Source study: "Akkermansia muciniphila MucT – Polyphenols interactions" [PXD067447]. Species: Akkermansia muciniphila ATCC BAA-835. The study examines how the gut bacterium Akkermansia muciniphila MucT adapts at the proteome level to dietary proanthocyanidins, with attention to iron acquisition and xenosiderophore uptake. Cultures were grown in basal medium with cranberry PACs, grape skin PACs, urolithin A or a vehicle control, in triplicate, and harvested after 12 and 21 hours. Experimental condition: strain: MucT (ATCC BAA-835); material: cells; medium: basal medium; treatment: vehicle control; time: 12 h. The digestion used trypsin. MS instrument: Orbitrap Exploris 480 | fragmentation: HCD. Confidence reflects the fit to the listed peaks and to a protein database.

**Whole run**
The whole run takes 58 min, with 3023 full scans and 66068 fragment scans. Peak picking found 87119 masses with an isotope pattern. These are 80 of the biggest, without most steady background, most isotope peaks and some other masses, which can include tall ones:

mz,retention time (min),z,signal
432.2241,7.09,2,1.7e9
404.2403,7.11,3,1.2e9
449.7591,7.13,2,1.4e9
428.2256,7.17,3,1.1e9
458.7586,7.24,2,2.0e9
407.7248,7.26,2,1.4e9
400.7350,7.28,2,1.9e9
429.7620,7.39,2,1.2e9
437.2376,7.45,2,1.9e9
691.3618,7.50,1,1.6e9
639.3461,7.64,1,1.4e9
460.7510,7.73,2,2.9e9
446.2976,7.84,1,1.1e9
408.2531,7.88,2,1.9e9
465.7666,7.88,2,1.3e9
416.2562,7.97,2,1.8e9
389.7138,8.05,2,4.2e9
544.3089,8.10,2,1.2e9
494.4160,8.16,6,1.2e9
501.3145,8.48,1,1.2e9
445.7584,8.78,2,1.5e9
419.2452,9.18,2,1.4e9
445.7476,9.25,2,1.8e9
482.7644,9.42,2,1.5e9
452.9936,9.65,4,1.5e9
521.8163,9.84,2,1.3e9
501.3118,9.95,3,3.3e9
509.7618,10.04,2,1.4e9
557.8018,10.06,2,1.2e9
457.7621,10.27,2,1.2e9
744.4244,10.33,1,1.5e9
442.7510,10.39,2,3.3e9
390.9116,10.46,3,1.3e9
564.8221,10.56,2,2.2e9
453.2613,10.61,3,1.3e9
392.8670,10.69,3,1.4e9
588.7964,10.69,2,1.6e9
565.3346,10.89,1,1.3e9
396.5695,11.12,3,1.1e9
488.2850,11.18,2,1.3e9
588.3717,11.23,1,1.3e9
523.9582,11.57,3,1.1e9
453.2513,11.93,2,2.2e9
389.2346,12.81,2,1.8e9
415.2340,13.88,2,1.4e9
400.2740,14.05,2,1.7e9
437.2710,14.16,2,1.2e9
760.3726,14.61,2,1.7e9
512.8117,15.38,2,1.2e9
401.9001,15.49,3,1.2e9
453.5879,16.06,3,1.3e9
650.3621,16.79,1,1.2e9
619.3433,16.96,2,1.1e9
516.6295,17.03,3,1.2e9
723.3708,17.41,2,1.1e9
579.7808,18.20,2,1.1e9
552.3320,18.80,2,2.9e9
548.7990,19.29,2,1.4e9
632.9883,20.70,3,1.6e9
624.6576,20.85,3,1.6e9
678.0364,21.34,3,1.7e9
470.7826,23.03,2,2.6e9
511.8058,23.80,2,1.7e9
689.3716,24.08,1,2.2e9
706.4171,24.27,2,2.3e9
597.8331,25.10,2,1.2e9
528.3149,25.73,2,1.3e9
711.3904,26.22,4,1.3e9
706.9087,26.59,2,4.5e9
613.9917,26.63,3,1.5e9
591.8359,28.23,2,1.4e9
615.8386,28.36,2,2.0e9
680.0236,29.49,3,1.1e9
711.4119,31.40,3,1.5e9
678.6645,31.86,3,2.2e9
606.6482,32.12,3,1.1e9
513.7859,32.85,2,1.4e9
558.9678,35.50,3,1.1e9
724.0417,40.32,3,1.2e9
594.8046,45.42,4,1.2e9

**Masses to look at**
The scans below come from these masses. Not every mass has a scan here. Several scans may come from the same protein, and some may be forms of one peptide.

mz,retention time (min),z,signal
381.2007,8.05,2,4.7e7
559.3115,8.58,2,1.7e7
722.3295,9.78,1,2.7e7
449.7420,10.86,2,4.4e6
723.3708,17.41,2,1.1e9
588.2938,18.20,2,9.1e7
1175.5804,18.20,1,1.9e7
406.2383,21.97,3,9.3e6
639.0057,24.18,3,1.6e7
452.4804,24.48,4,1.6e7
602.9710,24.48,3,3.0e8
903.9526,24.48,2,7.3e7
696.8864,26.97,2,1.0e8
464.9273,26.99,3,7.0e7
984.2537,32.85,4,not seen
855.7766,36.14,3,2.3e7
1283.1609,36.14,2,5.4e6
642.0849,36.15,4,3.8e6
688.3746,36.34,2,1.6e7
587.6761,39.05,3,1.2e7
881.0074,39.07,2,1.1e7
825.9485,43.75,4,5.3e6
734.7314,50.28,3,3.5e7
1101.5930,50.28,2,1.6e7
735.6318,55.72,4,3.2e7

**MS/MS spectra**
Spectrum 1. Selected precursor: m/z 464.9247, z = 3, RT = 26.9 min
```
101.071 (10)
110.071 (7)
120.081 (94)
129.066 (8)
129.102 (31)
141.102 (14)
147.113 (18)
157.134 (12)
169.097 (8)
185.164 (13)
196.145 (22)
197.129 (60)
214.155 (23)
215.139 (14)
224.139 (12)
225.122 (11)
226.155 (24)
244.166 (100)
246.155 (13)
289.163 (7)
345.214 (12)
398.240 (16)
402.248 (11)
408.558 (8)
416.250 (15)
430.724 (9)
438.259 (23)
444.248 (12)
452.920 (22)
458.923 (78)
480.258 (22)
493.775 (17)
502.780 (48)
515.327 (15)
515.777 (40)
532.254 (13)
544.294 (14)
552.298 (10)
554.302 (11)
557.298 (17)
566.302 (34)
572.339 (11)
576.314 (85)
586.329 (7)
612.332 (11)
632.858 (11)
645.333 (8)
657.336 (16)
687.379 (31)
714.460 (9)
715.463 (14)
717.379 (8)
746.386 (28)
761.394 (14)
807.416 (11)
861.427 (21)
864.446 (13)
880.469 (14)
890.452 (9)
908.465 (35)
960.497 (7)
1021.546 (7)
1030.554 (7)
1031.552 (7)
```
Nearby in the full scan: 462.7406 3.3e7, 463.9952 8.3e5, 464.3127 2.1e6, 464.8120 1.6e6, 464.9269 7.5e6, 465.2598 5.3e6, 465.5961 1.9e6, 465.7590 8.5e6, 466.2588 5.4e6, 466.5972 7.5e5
Shortlist:
  QLFERFGVATPK 99%
Protein: Succinate--CoA ligase [ADP-forming] subunit beta (sucC, B2UMH5)
Peak annotations: 101.071 a1; 120.081 immonium F; 129.102 y1-18; 147.113 y1; 214.155 a2; 224.139 b2-18; 225.122 b2-17; 226.155 y2-18; 244.166 y2; 345.214 y3; 398.240 y4-18; 416.250 y4; 430.724 b7-18^2+; 438.259 y8^2+; 458.923 precursor-18^3+; 480.258 b8-18^2+; 493.775 y9-18^2+; 502.780 y9^2+; 515.777 b9-18^2+; 566.302 b10-18^2+; 572.339 y6; 576.314 y10^2+; 632.858 y11^2+; 657.336 b5-17; 861.427 b7-17; 960.497 b8-17; 1030.554 b9-18; 1031.552 b9-18 13C

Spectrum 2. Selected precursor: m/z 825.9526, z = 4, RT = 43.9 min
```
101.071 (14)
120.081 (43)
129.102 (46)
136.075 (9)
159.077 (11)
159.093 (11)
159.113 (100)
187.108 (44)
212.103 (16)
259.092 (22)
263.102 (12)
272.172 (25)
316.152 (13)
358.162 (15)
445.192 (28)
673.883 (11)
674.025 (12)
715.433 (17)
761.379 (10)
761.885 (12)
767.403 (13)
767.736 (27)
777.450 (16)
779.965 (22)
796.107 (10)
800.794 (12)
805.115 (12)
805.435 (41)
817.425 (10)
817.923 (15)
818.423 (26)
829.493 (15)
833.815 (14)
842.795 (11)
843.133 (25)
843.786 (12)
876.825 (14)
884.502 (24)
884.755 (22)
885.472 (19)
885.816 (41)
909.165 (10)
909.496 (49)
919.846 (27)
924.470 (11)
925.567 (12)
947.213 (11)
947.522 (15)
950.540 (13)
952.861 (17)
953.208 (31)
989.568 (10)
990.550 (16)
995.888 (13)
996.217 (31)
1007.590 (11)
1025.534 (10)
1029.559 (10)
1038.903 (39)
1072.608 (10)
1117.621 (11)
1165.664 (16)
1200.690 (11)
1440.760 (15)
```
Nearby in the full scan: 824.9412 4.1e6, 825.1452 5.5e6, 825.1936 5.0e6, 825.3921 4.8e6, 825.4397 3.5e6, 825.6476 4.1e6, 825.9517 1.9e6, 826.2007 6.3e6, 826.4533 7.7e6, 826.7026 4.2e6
Shortlist:
  SVEEVEEVAGKMLNQVLVTKQTGEAGKLVSK 90%
Protein: Succinate--CoA ligase [ADP-forming] subunit beta (sucC, B2UMH5)
Peak annotations: 101.071 immonium Q; 129.102 y1-18; 159.113 a2; 187.108 b2; 316.152 b3; 358.162 internal VEE; 445.192 b4; 673.883 y13^2+; 779.965 y15^2+; 800.794 y23^3+; 829.493 y16^2+; 833.815 y24^3+; 876.825 y25^3+; 919.846 y26^3+; 950.540 y18^2+; 952.861 y27^3+; 989.568 y10; 995.888 y28^3+; 996.217 y28^3+ 13C; 1038.903 y29^3+; 1072.608 y20^2+; 1117.621 y11; 1200.690 y23^2+

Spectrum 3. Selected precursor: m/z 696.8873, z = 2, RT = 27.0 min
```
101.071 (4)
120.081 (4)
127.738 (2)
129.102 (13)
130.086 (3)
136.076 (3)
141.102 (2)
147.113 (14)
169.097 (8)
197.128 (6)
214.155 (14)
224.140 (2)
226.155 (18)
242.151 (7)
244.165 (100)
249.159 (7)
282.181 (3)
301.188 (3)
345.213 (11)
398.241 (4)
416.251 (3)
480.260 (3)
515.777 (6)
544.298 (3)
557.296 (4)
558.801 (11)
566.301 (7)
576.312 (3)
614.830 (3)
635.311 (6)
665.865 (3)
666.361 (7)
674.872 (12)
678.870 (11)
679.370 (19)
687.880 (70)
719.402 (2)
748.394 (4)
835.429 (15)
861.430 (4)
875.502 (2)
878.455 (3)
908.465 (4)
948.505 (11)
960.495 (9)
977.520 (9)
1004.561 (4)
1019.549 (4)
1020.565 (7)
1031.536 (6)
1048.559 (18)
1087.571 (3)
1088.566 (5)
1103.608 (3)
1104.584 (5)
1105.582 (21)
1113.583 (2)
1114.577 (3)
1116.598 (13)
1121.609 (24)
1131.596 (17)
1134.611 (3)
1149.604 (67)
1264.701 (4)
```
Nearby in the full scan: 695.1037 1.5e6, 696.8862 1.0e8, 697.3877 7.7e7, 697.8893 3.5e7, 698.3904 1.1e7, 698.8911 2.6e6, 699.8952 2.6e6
The same neutral mass as scan 1, in a different charge state and at about the same time. The peaks in common include scan 1's y1, y2, y3, y4 and y10^2+.
Shortlist:
  QLFERFGVATPK 99%
Protein: Succinate--CoA ligase [ADP-forming] subunit beta (sucC, B2UMH5)
Peak annotations: 101.071 a1; 120.081 immonium F; 129.102 y1-18; 130.086 y1-17; 147.113 y1; 214.155 a2; 224.140 b2-18; 226.155 y2-18; 242.151 b2; 244.165 y2; 345.213 y3; 398.241 y4-18; 416.251 y4; 480.260 b8-18^2+; 515.777 b9-18^2+; 566.301 b10-18^2+; 576.312 y10^2+; 614.830 b11-18^2+; 687.880 precursor-18^2+; 719.402 y7; 861.430 b7-17; 875.502 y8; 878.455 b7; 960.495 b8-17; 977.520 b8; 1004.561 y9; 1020.565 a9; 1031.536 b9-17; 1048.559 b9; 1121.609 a10; 1131.596 b10-18; 1134.611 y10-17; 1149.604 b10; 1264.701 y11
Probable second peptide in the scan: IYPAISLSQSGTR (2+, m/z 696.88): 635.311 y6; 748.394 y7; 835.429 y8; 948.505 y9; 1019.549 y10; 1116.598 y11

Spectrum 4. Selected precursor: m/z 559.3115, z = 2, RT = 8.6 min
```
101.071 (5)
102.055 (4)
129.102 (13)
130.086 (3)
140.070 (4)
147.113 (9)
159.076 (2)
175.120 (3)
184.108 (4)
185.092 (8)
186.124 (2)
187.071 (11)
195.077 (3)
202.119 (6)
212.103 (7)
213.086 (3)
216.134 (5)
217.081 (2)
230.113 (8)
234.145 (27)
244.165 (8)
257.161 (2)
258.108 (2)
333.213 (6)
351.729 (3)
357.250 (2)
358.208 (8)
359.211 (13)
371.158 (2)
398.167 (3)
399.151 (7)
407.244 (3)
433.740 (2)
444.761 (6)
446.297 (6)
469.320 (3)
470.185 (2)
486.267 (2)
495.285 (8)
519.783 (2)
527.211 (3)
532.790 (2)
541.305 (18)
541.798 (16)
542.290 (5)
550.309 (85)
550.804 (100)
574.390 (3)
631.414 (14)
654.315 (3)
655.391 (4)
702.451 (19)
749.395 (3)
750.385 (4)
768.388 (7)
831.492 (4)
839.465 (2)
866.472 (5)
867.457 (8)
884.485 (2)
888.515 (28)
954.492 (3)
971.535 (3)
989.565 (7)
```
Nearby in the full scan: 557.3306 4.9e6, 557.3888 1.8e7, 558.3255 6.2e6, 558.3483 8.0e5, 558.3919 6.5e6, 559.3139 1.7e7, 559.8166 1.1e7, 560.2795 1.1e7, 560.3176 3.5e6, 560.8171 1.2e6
Shortlist:
  QTGEAGKLVSK 90%
Protein: Succinate--CoA ligase [ADP-forming] subunit beta (sucC, B2UMH5)
Peak annotations: 101.071 a1; 102.055 immonium E; 129.102 y1-18; 130.086 y1-17; 147.113 y1; 159.076 internal TG; 186.124 internal GK; 187.071 internal GE; 202.119 a2; 212.103 b2-18; 213.086 b2-17; 216.134 y2-18; 230.113 b2; 234.145 y2; 257.161 internal AGK; 258.108 internal GEA; 333.213 y3; 351.729 y7^2+; 398.167 b4-18; 399.151 b4-17; 407.244 y8-18^2+; 433.740 b9-18^2+; 444.761 y9^2+; 446.297 y4; 470.185 b5-17; 495.285 y10^2+; 527.211 b6-17; 550.309 precursor-18^2+; 550.804 precursor-17^2+; 574.390 y5; 631.414 y6; 654.315 b7-18; 702.451 y7; 768.388 b8-17; 831.492 y8; 866.472 b9-18; 867.457 b9-17; 884.485 b9; 888.515 y9; 954.492 b10-17; 989.565 y10

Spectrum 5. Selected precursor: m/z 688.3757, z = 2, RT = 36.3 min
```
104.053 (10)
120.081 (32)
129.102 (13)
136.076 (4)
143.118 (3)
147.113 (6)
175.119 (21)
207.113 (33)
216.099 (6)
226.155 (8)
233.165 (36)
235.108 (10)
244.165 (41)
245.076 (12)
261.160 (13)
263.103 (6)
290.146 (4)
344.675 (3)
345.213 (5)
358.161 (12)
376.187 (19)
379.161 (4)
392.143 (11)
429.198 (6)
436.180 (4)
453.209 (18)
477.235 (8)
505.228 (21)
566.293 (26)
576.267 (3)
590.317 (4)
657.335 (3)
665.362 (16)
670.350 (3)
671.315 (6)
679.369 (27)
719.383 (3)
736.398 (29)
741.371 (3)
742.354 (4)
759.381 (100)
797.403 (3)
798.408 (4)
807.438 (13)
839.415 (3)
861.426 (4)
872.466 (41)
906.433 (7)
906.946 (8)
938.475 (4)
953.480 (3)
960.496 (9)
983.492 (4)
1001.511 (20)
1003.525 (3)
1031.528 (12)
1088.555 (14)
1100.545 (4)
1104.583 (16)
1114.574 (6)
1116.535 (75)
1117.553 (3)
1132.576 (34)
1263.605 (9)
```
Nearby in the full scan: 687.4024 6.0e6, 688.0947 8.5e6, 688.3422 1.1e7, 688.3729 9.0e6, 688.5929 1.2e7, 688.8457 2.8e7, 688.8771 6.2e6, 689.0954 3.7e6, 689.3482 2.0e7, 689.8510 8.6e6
Compared with scan 1, the neutral mass is about 17.02 Da lighter. The peaks in common include scan 1's y1, y2 and y3.
Shortlist:
  [-17.0265]-QLFERFGVATPK 99%
Protein: Succinate--CoA ligase [ADP-forming] subunit beta (sucC, B2UMH5)
Peak annotations: 120.081 immonium F; 129.102 y1-18; 147.113 y1; 207.113 b2-18; 226.155 y2-18; 244.165 y2; 345.213 y3; 657.335 b5; 679.369 precursor-18^2+; 861.426 b7; 960.496 b8; 1031.528 b9; 1104.583 a10; 1114.574 b10-18; 1132.576 b10
Probable second peptide in the scan: SFTNYIARFPDKGEANMAAVLYDR (4+, m/z 688.09): 175.119 y1; 235.108 b2; 290.146 y2; 453.209 y3; 566.293 y4; 665.362 y5; 736.398 y6; 807.438 y7; 938.475 y8; 953.480 b8; 1100.545 b9

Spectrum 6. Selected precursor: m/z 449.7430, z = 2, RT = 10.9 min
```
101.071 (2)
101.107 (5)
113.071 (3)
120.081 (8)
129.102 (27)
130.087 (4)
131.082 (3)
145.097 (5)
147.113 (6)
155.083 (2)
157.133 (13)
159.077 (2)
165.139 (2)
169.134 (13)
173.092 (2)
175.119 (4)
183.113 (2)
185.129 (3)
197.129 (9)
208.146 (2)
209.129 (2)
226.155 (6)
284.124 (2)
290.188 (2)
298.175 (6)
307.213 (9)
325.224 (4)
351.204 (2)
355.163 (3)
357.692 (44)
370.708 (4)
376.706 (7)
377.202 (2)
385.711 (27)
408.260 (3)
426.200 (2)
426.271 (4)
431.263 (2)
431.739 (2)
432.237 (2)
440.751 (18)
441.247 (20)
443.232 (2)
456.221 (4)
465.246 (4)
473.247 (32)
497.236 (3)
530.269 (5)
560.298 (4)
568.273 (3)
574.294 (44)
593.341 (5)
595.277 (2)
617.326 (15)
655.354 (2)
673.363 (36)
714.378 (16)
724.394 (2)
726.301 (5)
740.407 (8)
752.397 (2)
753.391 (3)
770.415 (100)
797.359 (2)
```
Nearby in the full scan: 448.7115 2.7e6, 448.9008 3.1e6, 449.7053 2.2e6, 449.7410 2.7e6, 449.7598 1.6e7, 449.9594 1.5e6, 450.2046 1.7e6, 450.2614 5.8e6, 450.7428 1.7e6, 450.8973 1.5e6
Shortlist:
  GTFKNGFK 90%
Protein: Succinate--CoA ligase [ADP-forming] subunit beta (sucC, B2UMH5)
Peak annotations: 101.107 immonium K; 120.081 immonium F; 129.102 y1-18; 130.087 y1-17; 131.082 a2; 147.113 y1; 159.077 b2; 351.204 y3; 370.708 y6^2+; 465.246 y4; 530.269 b5-18; 593.341 y5; 740.407 y6

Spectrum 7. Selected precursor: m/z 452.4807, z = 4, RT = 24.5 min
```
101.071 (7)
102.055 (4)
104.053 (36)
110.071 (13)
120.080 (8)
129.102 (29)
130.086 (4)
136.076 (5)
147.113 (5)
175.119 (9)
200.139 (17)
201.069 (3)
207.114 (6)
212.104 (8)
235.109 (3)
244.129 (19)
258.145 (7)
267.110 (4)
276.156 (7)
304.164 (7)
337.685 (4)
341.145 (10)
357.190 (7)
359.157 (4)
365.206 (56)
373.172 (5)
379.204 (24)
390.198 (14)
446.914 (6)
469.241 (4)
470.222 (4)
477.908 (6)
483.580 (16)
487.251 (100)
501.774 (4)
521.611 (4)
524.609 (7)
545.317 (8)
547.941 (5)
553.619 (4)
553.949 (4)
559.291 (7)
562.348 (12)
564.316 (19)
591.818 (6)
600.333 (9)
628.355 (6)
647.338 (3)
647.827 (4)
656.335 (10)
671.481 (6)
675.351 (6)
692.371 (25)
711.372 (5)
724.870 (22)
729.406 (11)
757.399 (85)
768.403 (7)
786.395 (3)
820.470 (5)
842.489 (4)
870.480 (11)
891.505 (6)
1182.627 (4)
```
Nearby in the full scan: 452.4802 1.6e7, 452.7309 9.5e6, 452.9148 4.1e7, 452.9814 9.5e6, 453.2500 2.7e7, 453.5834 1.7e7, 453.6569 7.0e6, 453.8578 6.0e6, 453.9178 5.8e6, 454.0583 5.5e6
Shortlist:
  MNIHEYQAKQLFER 99%
Protein: Succinate--CoA ligase [ADP-forming] subunit beta (sucC, B2UMH5)
Peak annotations: 101.071 immonium Q; 102.055 immonium E; 104.053 immonium M; 110.071 immonium H; 120.080 immonium F; 136.076 immonium Y; 175.119 y1; 304.164 y2; 337.685 y5-18^2+; 483.580 y11^3+; 501.774 y8-17^2+; 559.291 y13^3+; 564.316 y4; 591.818 y9^2+; 647.338 y10-18^2+; 647.827 y10-17^2+; 656.335 y10^2+; 675.351 y5-17; 692.371 y5; 724.870 y11^2+; 820.470 y6; 891.505 y7; 1182.627 y9

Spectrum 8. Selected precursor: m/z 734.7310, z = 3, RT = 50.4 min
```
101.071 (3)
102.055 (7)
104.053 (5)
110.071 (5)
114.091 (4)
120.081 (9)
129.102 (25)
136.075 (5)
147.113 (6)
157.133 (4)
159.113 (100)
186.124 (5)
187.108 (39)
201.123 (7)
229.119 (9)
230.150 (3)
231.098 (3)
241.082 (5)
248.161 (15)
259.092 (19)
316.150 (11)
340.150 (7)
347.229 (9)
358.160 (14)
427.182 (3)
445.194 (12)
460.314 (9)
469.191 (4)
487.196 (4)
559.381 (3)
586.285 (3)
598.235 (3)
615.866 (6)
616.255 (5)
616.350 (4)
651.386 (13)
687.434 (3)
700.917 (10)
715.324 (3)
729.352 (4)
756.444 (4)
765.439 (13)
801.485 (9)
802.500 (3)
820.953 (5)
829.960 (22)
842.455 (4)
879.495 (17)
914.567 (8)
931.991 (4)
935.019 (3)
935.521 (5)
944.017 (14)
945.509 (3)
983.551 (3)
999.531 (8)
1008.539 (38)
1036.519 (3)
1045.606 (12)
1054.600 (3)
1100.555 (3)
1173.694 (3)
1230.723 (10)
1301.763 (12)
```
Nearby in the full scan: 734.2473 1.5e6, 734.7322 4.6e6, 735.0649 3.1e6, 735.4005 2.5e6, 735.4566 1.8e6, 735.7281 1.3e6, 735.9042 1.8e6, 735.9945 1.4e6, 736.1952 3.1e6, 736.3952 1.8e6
Compared with scan 2, the neutral mass is about 1098.61 Da lighter. The peaks in common include that scan's b2, b3 and b4. Shifted by that mass, divided by the ion's charge: that scan's y23^2+ to 651.386 (y12^2+ here).
Shortlist:
  SVEEVEEVAGKMLNQVLVTK 99%
Protein: Succinate--CoA ligase [ADP-forming] subunit beta (sucC, B2UMH5)
Peak annotations: 101.071 immonium Q; 102.055 immonium E; 104.053 immonium M; 129.102 y1-18; 147.113 y1; 159.113 a2; 186.124 internal GK; 187.108 b2; 201.123 internal VT; 229.119 internal VE; 230.150 y2-18; 231.098 internal EE-28; 241.082 internal EE-18; 248.161 y2; 259.092 internal EE; 316.150 b3; 340.150 internal VEE-18; 347.229 y3; 358.160 internal VEE; 427.182 b4-18; 445.194 b4; 460.314 y4; 559.381 y5; 615.866 y11^2+; 651.386 y12^2+; 687.434 y6; 700.917 y13^2+; 765.439 y14^2+; 801.485 y7; 820.953 y15-18^2+; 829.960 y15^2+; 879.495 y16^2+; 914.567 y8; 935.019 y17-18^2+; 935.521 y17-18^2+ 13C; 944.017 y17^2+; 999.531 y18-18^2+; 1008.539 y18^2+; 1045.606 y9; 1173.694 y10; 1230.723 y11; 1301.763 y12

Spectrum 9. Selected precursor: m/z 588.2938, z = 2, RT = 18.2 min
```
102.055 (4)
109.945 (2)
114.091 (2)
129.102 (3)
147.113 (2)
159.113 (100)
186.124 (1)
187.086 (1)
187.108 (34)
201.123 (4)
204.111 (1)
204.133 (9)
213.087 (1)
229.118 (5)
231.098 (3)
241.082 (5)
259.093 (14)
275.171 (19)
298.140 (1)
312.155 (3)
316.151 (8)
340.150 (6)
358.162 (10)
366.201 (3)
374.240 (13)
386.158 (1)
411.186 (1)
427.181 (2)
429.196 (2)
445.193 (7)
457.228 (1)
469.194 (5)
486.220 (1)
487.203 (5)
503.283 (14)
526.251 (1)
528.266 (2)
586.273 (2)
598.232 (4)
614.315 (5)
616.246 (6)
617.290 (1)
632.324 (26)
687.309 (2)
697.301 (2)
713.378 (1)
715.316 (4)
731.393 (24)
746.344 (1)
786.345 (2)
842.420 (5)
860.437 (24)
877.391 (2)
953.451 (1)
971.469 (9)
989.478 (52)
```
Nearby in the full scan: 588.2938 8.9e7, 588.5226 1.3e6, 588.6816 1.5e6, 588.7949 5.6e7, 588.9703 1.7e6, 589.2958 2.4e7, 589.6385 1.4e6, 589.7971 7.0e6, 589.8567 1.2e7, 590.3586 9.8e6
Relative to scan 8, the neutral mass is about 1026.60 Da lighter. The peaks in common include scan 8's b2, b3, b4 and y1. Shifted by that mass, divided by the ion's charge: that scan's y12 to 275.171 (y3 here), y16^2+ to 366.201 (y7^2+ here).
Shortlist:
  SVEEVEEVAGK 99%
Protein: Succinate--CoA ligase [ADP-forming] subunit beta (sucC, B2UMH5)
Peak annotations: 102.055 immonium E; 129.102 y1-18; 147.113 y1; 159.113 a2; 186.124 y2-18; 187.108 b2; 201.123 internal VE-28; 204.133 y2; 229.118 internal VE; 231.098 internal EE-28; 241.082 internal EE-18; 259.093 internal EE; 275.171 y3; 298.140 b3-18; 316.151 b3; 340.150 internal VEE-18; 358.162 internal VEE; 366.201 y7^2+; 374.240 y4; 427.181 b4-18; 429.196 internal EEVA; 445.193 b4; 457.228 internal VEEV; 487.203 internal EEVE; 503.283 y5; 526.251 b5-18; 614.315 y6-18; 632.324 y6; 713.378 y7-18; 731.393 y7; 842.420 y8-18; 860.437 y8; 971.469 y9-18; 989.478 y9

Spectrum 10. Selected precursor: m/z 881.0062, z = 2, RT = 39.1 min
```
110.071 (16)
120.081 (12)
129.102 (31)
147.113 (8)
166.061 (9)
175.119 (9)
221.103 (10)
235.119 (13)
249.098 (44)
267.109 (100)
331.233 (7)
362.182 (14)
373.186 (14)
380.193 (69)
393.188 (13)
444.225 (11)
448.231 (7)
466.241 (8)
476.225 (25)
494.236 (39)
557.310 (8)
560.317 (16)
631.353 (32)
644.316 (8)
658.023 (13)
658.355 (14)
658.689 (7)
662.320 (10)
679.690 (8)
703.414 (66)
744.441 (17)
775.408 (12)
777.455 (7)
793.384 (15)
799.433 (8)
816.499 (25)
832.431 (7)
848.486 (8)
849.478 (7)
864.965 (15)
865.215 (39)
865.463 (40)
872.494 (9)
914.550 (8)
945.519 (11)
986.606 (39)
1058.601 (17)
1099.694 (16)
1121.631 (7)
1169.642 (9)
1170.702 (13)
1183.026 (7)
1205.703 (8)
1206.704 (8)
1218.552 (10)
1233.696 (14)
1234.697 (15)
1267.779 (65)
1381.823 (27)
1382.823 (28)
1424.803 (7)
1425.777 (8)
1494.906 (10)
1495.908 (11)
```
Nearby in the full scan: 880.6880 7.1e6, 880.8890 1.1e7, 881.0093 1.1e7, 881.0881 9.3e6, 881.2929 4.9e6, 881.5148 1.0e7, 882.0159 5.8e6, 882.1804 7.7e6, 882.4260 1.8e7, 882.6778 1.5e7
Shortlist:
  EHINPALGILPFQALK 99%
Protein: Succinate--CoA ligase [ADP-forming] subunit beta (sucC, B2UMH5)
Peak annotations: 110.071 immonium H; 120.081 immonium F; 129.102 y1-18; 147.113 y1; 249.098 b2-18; 267.109 b2; 331.233 y3; 362.182 b3-18; 373.186 internal PFQ; 380.193 b3; 444.225 internal PFQA; 466.241 a4; 476.225 b4-18; 494.236 b4; 557.310 internal PFQAL; 644.316 b6-18; 662.320 b6; 703.414 y6; 775.408 b7; 799.433 b15-17^2+; 816.499 y7; 832.431 b8; 872.494 precursor-17^2+; 945.519 b9; 986.606 y9; 1058.601 b10; 1099.694 y10; 1267.779 y12; 1381.823 y13; 1382.823 y13 13C; 1494.906 y14; 1495.908 y14 13C

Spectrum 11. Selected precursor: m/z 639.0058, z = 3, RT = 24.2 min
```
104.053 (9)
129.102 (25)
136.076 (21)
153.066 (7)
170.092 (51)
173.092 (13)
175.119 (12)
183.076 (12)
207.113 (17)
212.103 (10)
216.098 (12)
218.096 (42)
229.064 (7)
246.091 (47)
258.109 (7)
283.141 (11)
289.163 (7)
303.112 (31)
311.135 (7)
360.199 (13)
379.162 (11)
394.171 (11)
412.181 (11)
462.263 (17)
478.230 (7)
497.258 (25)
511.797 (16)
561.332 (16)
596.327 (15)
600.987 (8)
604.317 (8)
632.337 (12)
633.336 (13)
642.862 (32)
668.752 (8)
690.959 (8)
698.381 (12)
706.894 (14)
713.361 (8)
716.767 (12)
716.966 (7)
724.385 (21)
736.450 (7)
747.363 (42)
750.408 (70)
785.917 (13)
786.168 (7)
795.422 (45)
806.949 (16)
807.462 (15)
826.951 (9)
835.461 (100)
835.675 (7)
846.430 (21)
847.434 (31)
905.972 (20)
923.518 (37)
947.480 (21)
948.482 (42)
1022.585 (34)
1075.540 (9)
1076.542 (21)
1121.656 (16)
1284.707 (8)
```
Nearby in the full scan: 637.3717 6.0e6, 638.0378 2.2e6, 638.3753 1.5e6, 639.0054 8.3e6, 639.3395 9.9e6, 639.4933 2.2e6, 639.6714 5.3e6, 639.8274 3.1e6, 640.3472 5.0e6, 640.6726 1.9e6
Shortlist:
  NMGLSQYVVKAQVHAGGR 99%
Protein: Succinate--CoA ligase [ADP-forming] subunit beta (sucC, B2UMH5)
Peak annotations: 104.053 immonium M; 136.076 immonium Y; 175.119 y1; 216.098 internal SQ; 218.096 a2; 229.064 b2-17; 246.091 b2; 289.163 y3; 303.112 b3; 360.199 y4; 379.162 internal SQY; 462.263 y9^2+; 478.230 internal SQYV; 497.258 y5; 511.797 y10^2+; 561.332 y11^2+; 596.327 y6; 600.987 y17^3+; 642.862 y12^2+; 698.381 y13-17^2+; 706.894 y13^2+; 724.385 y7; 750.408 y14^2+; 795.422 y8; 806.949 y15^2+; 826.951 y16-17^2+; 835.461 y16^2+; 923.518 y9; 1022.585 y10; 1121.656 y11; 1284.707 y12

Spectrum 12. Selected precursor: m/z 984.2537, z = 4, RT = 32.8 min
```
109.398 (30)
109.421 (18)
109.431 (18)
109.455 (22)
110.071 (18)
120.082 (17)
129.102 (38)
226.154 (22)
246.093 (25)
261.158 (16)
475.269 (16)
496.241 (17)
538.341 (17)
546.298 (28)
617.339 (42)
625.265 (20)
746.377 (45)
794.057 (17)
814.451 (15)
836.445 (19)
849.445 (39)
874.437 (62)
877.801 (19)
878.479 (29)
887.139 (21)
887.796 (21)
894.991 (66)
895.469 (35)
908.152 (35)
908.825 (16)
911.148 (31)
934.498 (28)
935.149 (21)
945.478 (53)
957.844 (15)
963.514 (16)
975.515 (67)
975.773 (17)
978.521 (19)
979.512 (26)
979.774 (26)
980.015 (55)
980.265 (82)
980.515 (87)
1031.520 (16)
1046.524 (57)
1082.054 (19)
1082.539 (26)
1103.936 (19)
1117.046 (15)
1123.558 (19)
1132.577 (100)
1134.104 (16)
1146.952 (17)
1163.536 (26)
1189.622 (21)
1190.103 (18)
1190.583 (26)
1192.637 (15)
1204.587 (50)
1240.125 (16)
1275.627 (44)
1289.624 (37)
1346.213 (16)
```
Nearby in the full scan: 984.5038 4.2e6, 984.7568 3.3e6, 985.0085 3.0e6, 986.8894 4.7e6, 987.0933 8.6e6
Shortlist:
  MNIHEYQAKQLFERFGVATPKGIAASTAQEAAQTAR 99%
Protein: Succinate--CoA ligase [ADP-forming] subunit beta (sucC, B2UMH5)
Peak annotations: 110.071 immonium H; 120.082 immonium F; 246.093 b2; 475.269 y4; 496.241 b4; 538.341 internal PKGIAA; 546.298 y5; 617.339 y6; 625.265 b5; 746.377 y7; 849.445 b22^3+; 874.437 y8; 887.139 b23^3+; 934.498 b25^3+; 945.478 y9; 963.514 b26^3+; 979.774 precursor-18^4+; 980.015 precursor-17^4+; 980.265 precursor-17^4+ 13C; 980.515 precursor-17^4+ 13C2; 1046.524 y10; 1082.054 b18^2+; 1103.936 y31^3+; 1123.558 b19-18^2+; 1132.577 b19^2+; 1146.952 y32^3+; 1192.637 y33^3+; 1204.587 y12; 1275.627 y13; 1346.213 y26^2+

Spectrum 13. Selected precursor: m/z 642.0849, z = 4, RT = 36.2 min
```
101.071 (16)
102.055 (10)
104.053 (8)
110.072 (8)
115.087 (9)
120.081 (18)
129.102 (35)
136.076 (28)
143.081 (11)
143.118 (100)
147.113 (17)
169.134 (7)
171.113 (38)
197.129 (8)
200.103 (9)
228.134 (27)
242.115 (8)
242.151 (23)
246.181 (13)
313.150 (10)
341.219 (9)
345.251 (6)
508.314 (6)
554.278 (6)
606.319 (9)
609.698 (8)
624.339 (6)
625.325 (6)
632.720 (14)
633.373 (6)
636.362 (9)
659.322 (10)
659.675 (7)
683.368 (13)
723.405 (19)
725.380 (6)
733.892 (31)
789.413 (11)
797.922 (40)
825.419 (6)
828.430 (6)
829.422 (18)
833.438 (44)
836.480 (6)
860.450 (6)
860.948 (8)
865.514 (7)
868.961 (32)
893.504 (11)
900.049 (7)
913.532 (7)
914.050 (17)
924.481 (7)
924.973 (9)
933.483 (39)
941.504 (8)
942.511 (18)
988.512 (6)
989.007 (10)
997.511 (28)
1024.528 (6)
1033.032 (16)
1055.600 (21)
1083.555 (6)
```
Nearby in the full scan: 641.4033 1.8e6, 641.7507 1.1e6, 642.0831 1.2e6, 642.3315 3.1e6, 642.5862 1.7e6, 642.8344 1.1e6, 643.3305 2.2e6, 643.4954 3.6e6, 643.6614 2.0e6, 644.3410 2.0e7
Shortlist:
  GIAASTAQEAAQTARNMGLSQYVVK 99%
Protein: Succinate--CoA ligase [ADP-forming] subunit beta (sucC, B2UMH5)
Peak annotations: 101.071 immonium Q; 102.055 immonium E; 104.053 immonium M; 115.087 internal AA-28; 129.102 y1-18; 136.076 immonium Y; 143.081 internal AA; 143.118 a2; 147.113 y1; 171.113 b2; 200.103 internal AQ; 242.151 b3; 246.181 y2; 345.251 y3; 508.314 y4; 683.368 y12^2+; 723.405 y6; 725.380 y13-17^2+; 733.892 y13^2+; 789.413 y14-17^2+; 797.922 y14^2+; 833.438 y15^2+; 836.480 y7; 860.450 y16-17^2+; 860.948 y16-17^2+ 13C; 868.961 y16^2+; 893.504 y8; 924.481 y17-18^2+; 924.973 y17-17^2+; 933.483 y17^2+; 988.512 y18-18^2+; 989.007 y18-17^2+; 997.511 y18^2+; 1024.528 y19-17^2+; 1033.032 y19^2+; 1083.555 y20^2+
Probable second peptide in the scan: VQIIGFGTFATK (2+, m/z 641.36): 228.134 b2; 341.219 b3; 624.339 y6; 828.430 y8; 941.504 y9

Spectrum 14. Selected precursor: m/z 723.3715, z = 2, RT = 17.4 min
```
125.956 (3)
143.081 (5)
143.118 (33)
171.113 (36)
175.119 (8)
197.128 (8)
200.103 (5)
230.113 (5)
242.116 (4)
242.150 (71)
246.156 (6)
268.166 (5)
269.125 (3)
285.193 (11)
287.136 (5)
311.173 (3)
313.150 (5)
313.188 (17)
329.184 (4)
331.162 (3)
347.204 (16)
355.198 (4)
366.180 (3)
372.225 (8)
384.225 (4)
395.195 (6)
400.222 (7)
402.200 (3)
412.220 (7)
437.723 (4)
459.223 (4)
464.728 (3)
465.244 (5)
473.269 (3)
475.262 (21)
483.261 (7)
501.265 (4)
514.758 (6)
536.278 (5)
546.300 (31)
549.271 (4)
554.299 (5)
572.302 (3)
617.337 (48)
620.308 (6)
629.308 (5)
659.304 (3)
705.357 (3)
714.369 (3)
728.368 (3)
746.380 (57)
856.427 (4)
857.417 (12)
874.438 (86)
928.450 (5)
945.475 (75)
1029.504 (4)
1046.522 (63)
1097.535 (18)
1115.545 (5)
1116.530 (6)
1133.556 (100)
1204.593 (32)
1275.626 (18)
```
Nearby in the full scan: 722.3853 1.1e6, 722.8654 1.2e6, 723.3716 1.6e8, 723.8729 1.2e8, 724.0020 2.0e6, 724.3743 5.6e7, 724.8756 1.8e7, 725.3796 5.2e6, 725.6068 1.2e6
Relative to scan 13, the neutral mass is about 1119.58 Da lighter. Shared peaks include that scan's b2 and b3. Shifted by that mass, divided by the ion's charge: that scan's y18^2+ to 437.723 (y8^2+ here).
Shortlist:
  GIAASTAQEAAQTAR 99%
Protein: Succinate--CoA ligase [ADP-forming] subunit beta (sucC, B2UMH5)
Peak annotations: 143.081 internal AA; 143.118 a2; 171.113 b2; 175.119 y1; 200.103 internal AQ; 230.113 internal QT; 242.150 b3; 246.156 y2; 285.193 a4; 313.188 b4; 331.162 internal AAST; 347.204 y3; 372.225 a5; 400.222 b5; 437.723 y8^2+; 464.728 y9-17^2+; 473.269 a6; 475.262 y4; 483.261 b6-18; 501.265 b6; 514.758 y10-18^2+; 546.300 y5; 554.299 b7-18; 572.302 b7; 617.337 y6; 629.308 y13-18^2+; 714.369 precursor-18^2+; 728.368 y7-18; 746.380 y7; 856.427 y8-18; 857.417 y8-17; 874.438 y8; 928.450 y9-17; 945.475 y9; 1029.504 y10-17; 1046.522 y10; 1115.545 y11-18; 1116.530 y11-17; 1133.556 y11; 1204.593 y12; 1275.626 y13

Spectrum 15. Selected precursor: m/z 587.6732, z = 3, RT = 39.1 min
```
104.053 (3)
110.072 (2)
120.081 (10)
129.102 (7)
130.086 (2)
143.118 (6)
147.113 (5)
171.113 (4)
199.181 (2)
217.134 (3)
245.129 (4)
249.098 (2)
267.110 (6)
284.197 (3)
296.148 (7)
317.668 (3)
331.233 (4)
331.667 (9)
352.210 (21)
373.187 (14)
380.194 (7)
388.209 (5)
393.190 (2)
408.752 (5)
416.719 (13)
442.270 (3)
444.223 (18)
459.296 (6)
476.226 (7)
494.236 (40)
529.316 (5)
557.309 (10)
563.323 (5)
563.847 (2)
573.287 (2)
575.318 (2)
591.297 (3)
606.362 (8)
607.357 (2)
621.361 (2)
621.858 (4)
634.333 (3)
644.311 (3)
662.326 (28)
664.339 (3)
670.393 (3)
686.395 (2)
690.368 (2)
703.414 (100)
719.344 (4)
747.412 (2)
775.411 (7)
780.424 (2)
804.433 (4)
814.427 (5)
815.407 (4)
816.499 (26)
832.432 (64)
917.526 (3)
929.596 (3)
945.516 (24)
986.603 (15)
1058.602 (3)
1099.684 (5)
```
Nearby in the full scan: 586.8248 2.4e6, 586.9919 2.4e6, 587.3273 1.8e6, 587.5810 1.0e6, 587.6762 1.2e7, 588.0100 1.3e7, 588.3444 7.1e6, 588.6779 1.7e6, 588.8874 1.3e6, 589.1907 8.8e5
The same neutral mass as scan 10, at another charge and at about the same time. The peaks in common include scan 10's b9, b10, y1, y3, y6, y7, y9 and y10.
Shortlist:
  EHINPALGILPFQALK 99%
Protein: Succinate--CoA ligase [ADP-forming] subunit beta (sucC, B2UMH5)
Peak annotations: 110.072 immonium H; 120.081 immonium F; 129.102 y1-18; 130.086 y1-17; 143.118 internal LG-28; 147.113 y1; 171.113 internal LG; 217.134 internal PF-28; 245.129 internal PF; 249.098 b2-18; 267.110 b2; 284.197 internal LGI; 296.148 b5^2+; 331.233 y3; 331.667 b6^2+; 352.210 y6^2+; 373.187 internal PFQ; 380.194 b3; 388.209 b7^2+; 408.752 y7^2+; 416.719 b8^2+; 442.270 y4-17; 444.223 internal PFQA; 459.296 y4; 476.226 b4-18; 494.236 b4; 557.309 internal PFQAL; 606.362 y5; 634.333 a6; 644.311 b6-18; 662.326 b6; 703.414 y6; 747.412 a7; 775.411 b7; 804.433 a8; 814.427 b8-18; 815.407 b8-17; 816.499 y7; 832.432 b8; 917.526 a9; 945.516 b9; 986.603 y9; 1058.602 b10; 1099.684 y10

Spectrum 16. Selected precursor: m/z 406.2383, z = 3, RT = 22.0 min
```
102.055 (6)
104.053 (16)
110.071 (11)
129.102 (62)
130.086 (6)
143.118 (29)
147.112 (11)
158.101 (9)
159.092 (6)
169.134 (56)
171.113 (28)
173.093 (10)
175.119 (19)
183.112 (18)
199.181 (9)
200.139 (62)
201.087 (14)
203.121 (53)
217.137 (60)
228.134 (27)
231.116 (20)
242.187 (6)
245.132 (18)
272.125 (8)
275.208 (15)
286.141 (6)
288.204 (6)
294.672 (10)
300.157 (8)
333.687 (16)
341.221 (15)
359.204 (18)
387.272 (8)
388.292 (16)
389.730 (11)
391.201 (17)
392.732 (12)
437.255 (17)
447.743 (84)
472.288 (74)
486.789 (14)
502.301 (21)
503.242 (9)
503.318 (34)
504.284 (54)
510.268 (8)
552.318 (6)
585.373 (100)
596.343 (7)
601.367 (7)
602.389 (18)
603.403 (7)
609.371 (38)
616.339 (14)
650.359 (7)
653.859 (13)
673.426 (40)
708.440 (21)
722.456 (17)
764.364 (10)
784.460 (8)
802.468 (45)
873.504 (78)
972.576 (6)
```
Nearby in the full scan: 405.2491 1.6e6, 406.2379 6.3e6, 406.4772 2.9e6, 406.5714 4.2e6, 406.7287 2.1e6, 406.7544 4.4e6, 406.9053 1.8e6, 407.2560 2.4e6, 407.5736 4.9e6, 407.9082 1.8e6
Shortlist:
  IMVAEAVDLKK 99%
Protein: Succinate--CoA ligase [ADP-forming] subunit beta (sucC, B2UMH5)
Peak annotations: 102.055 immonium E; 104.053 immonium M; 129.102 y1-18; 130.086 y1-17; 147.112 y1; 217.137 a2; 245.132 b2; 272.125 internal AEA; 275.208 y2; 286.141 internal AVD; 300.157 internal VAE; 388.292 y3; 392.732 y7-18^2+; 437.255 y8^2+; 486.789 y9^2+; 503.318 y4; 602.389 y5; 673.426 y6; 784.460 y7-18; 802.468 y7; 873.504 y8; 972.576 y9

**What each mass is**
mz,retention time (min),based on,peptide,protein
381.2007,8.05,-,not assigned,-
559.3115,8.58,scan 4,QTGEAGKLVSK,sucC
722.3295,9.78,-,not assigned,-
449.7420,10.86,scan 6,GTFKNGFK,sucC
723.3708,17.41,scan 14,GIAASTAQEAAQTAR,sucC
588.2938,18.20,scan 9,SVEEVEEVAGK,sucC
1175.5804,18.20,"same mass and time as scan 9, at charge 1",SVEEVEEVAGK,sucC
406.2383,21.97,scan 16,IMVAEAVDLKK,sucC
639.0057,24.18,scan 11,NMGLSQYVVKAQVHAGGR,sucC
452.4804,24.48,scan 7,MNIHEYQAKQLFER,sucC
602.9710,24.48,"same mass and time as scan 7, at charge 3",MNIHEYQAKQLFER,sucC
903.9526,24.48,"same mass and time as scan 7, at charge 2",MNIHEYQAKQLFER,sucC
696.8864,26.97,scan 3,QLFERFGVATPK,sucC
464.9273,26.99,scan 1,QLFERFGVATPK,sucC
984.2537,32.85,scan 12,MNIHEYQAKQLFERFGVATPKGIAASTAQEAAQTAR,sucC
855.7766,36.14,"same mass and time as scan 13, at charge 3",GIAASTAQEAAQTARNMGLSQYVVK,sucC
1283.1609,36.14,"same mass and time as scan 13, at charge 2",GIAASTAQEAAQTARNMGLSQYVVK,sucC
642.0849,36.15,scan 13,GIAASTAQEAAQTARNMGLSQYVVK,sucC
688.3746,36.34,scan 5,[-17.0265]-QLFERFGVATPK,sucC
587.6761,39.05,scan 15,EHINPALGILPFQALK,sucC
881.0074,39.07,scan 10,EHINPALGILPFQALK,sucC
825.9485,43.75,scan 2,SVEEVEEVAGKMLNQVLVTKQTGEAGKLVSK,sucC
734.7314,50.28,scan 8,SVEEVEEVAGKMLNQVLVTK,sucC
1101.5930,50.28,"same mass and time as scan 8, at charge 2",SVEEVEEVAGKMLNQVLVTK,sucC
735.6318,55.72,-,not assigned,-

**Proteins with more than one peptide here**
- Scans 1, 2, 3, 4, 5, 6, 7, 8, 9, 10, 11, 12, 13, 14, 15 and 16: 13 peptides of Succinate--CoA ligase [ADP-forming] subunit beta (sucC, B2UMH5). These scans cover residues 1-54, 57-64, 72-113 and 154-169 of its 393 residues.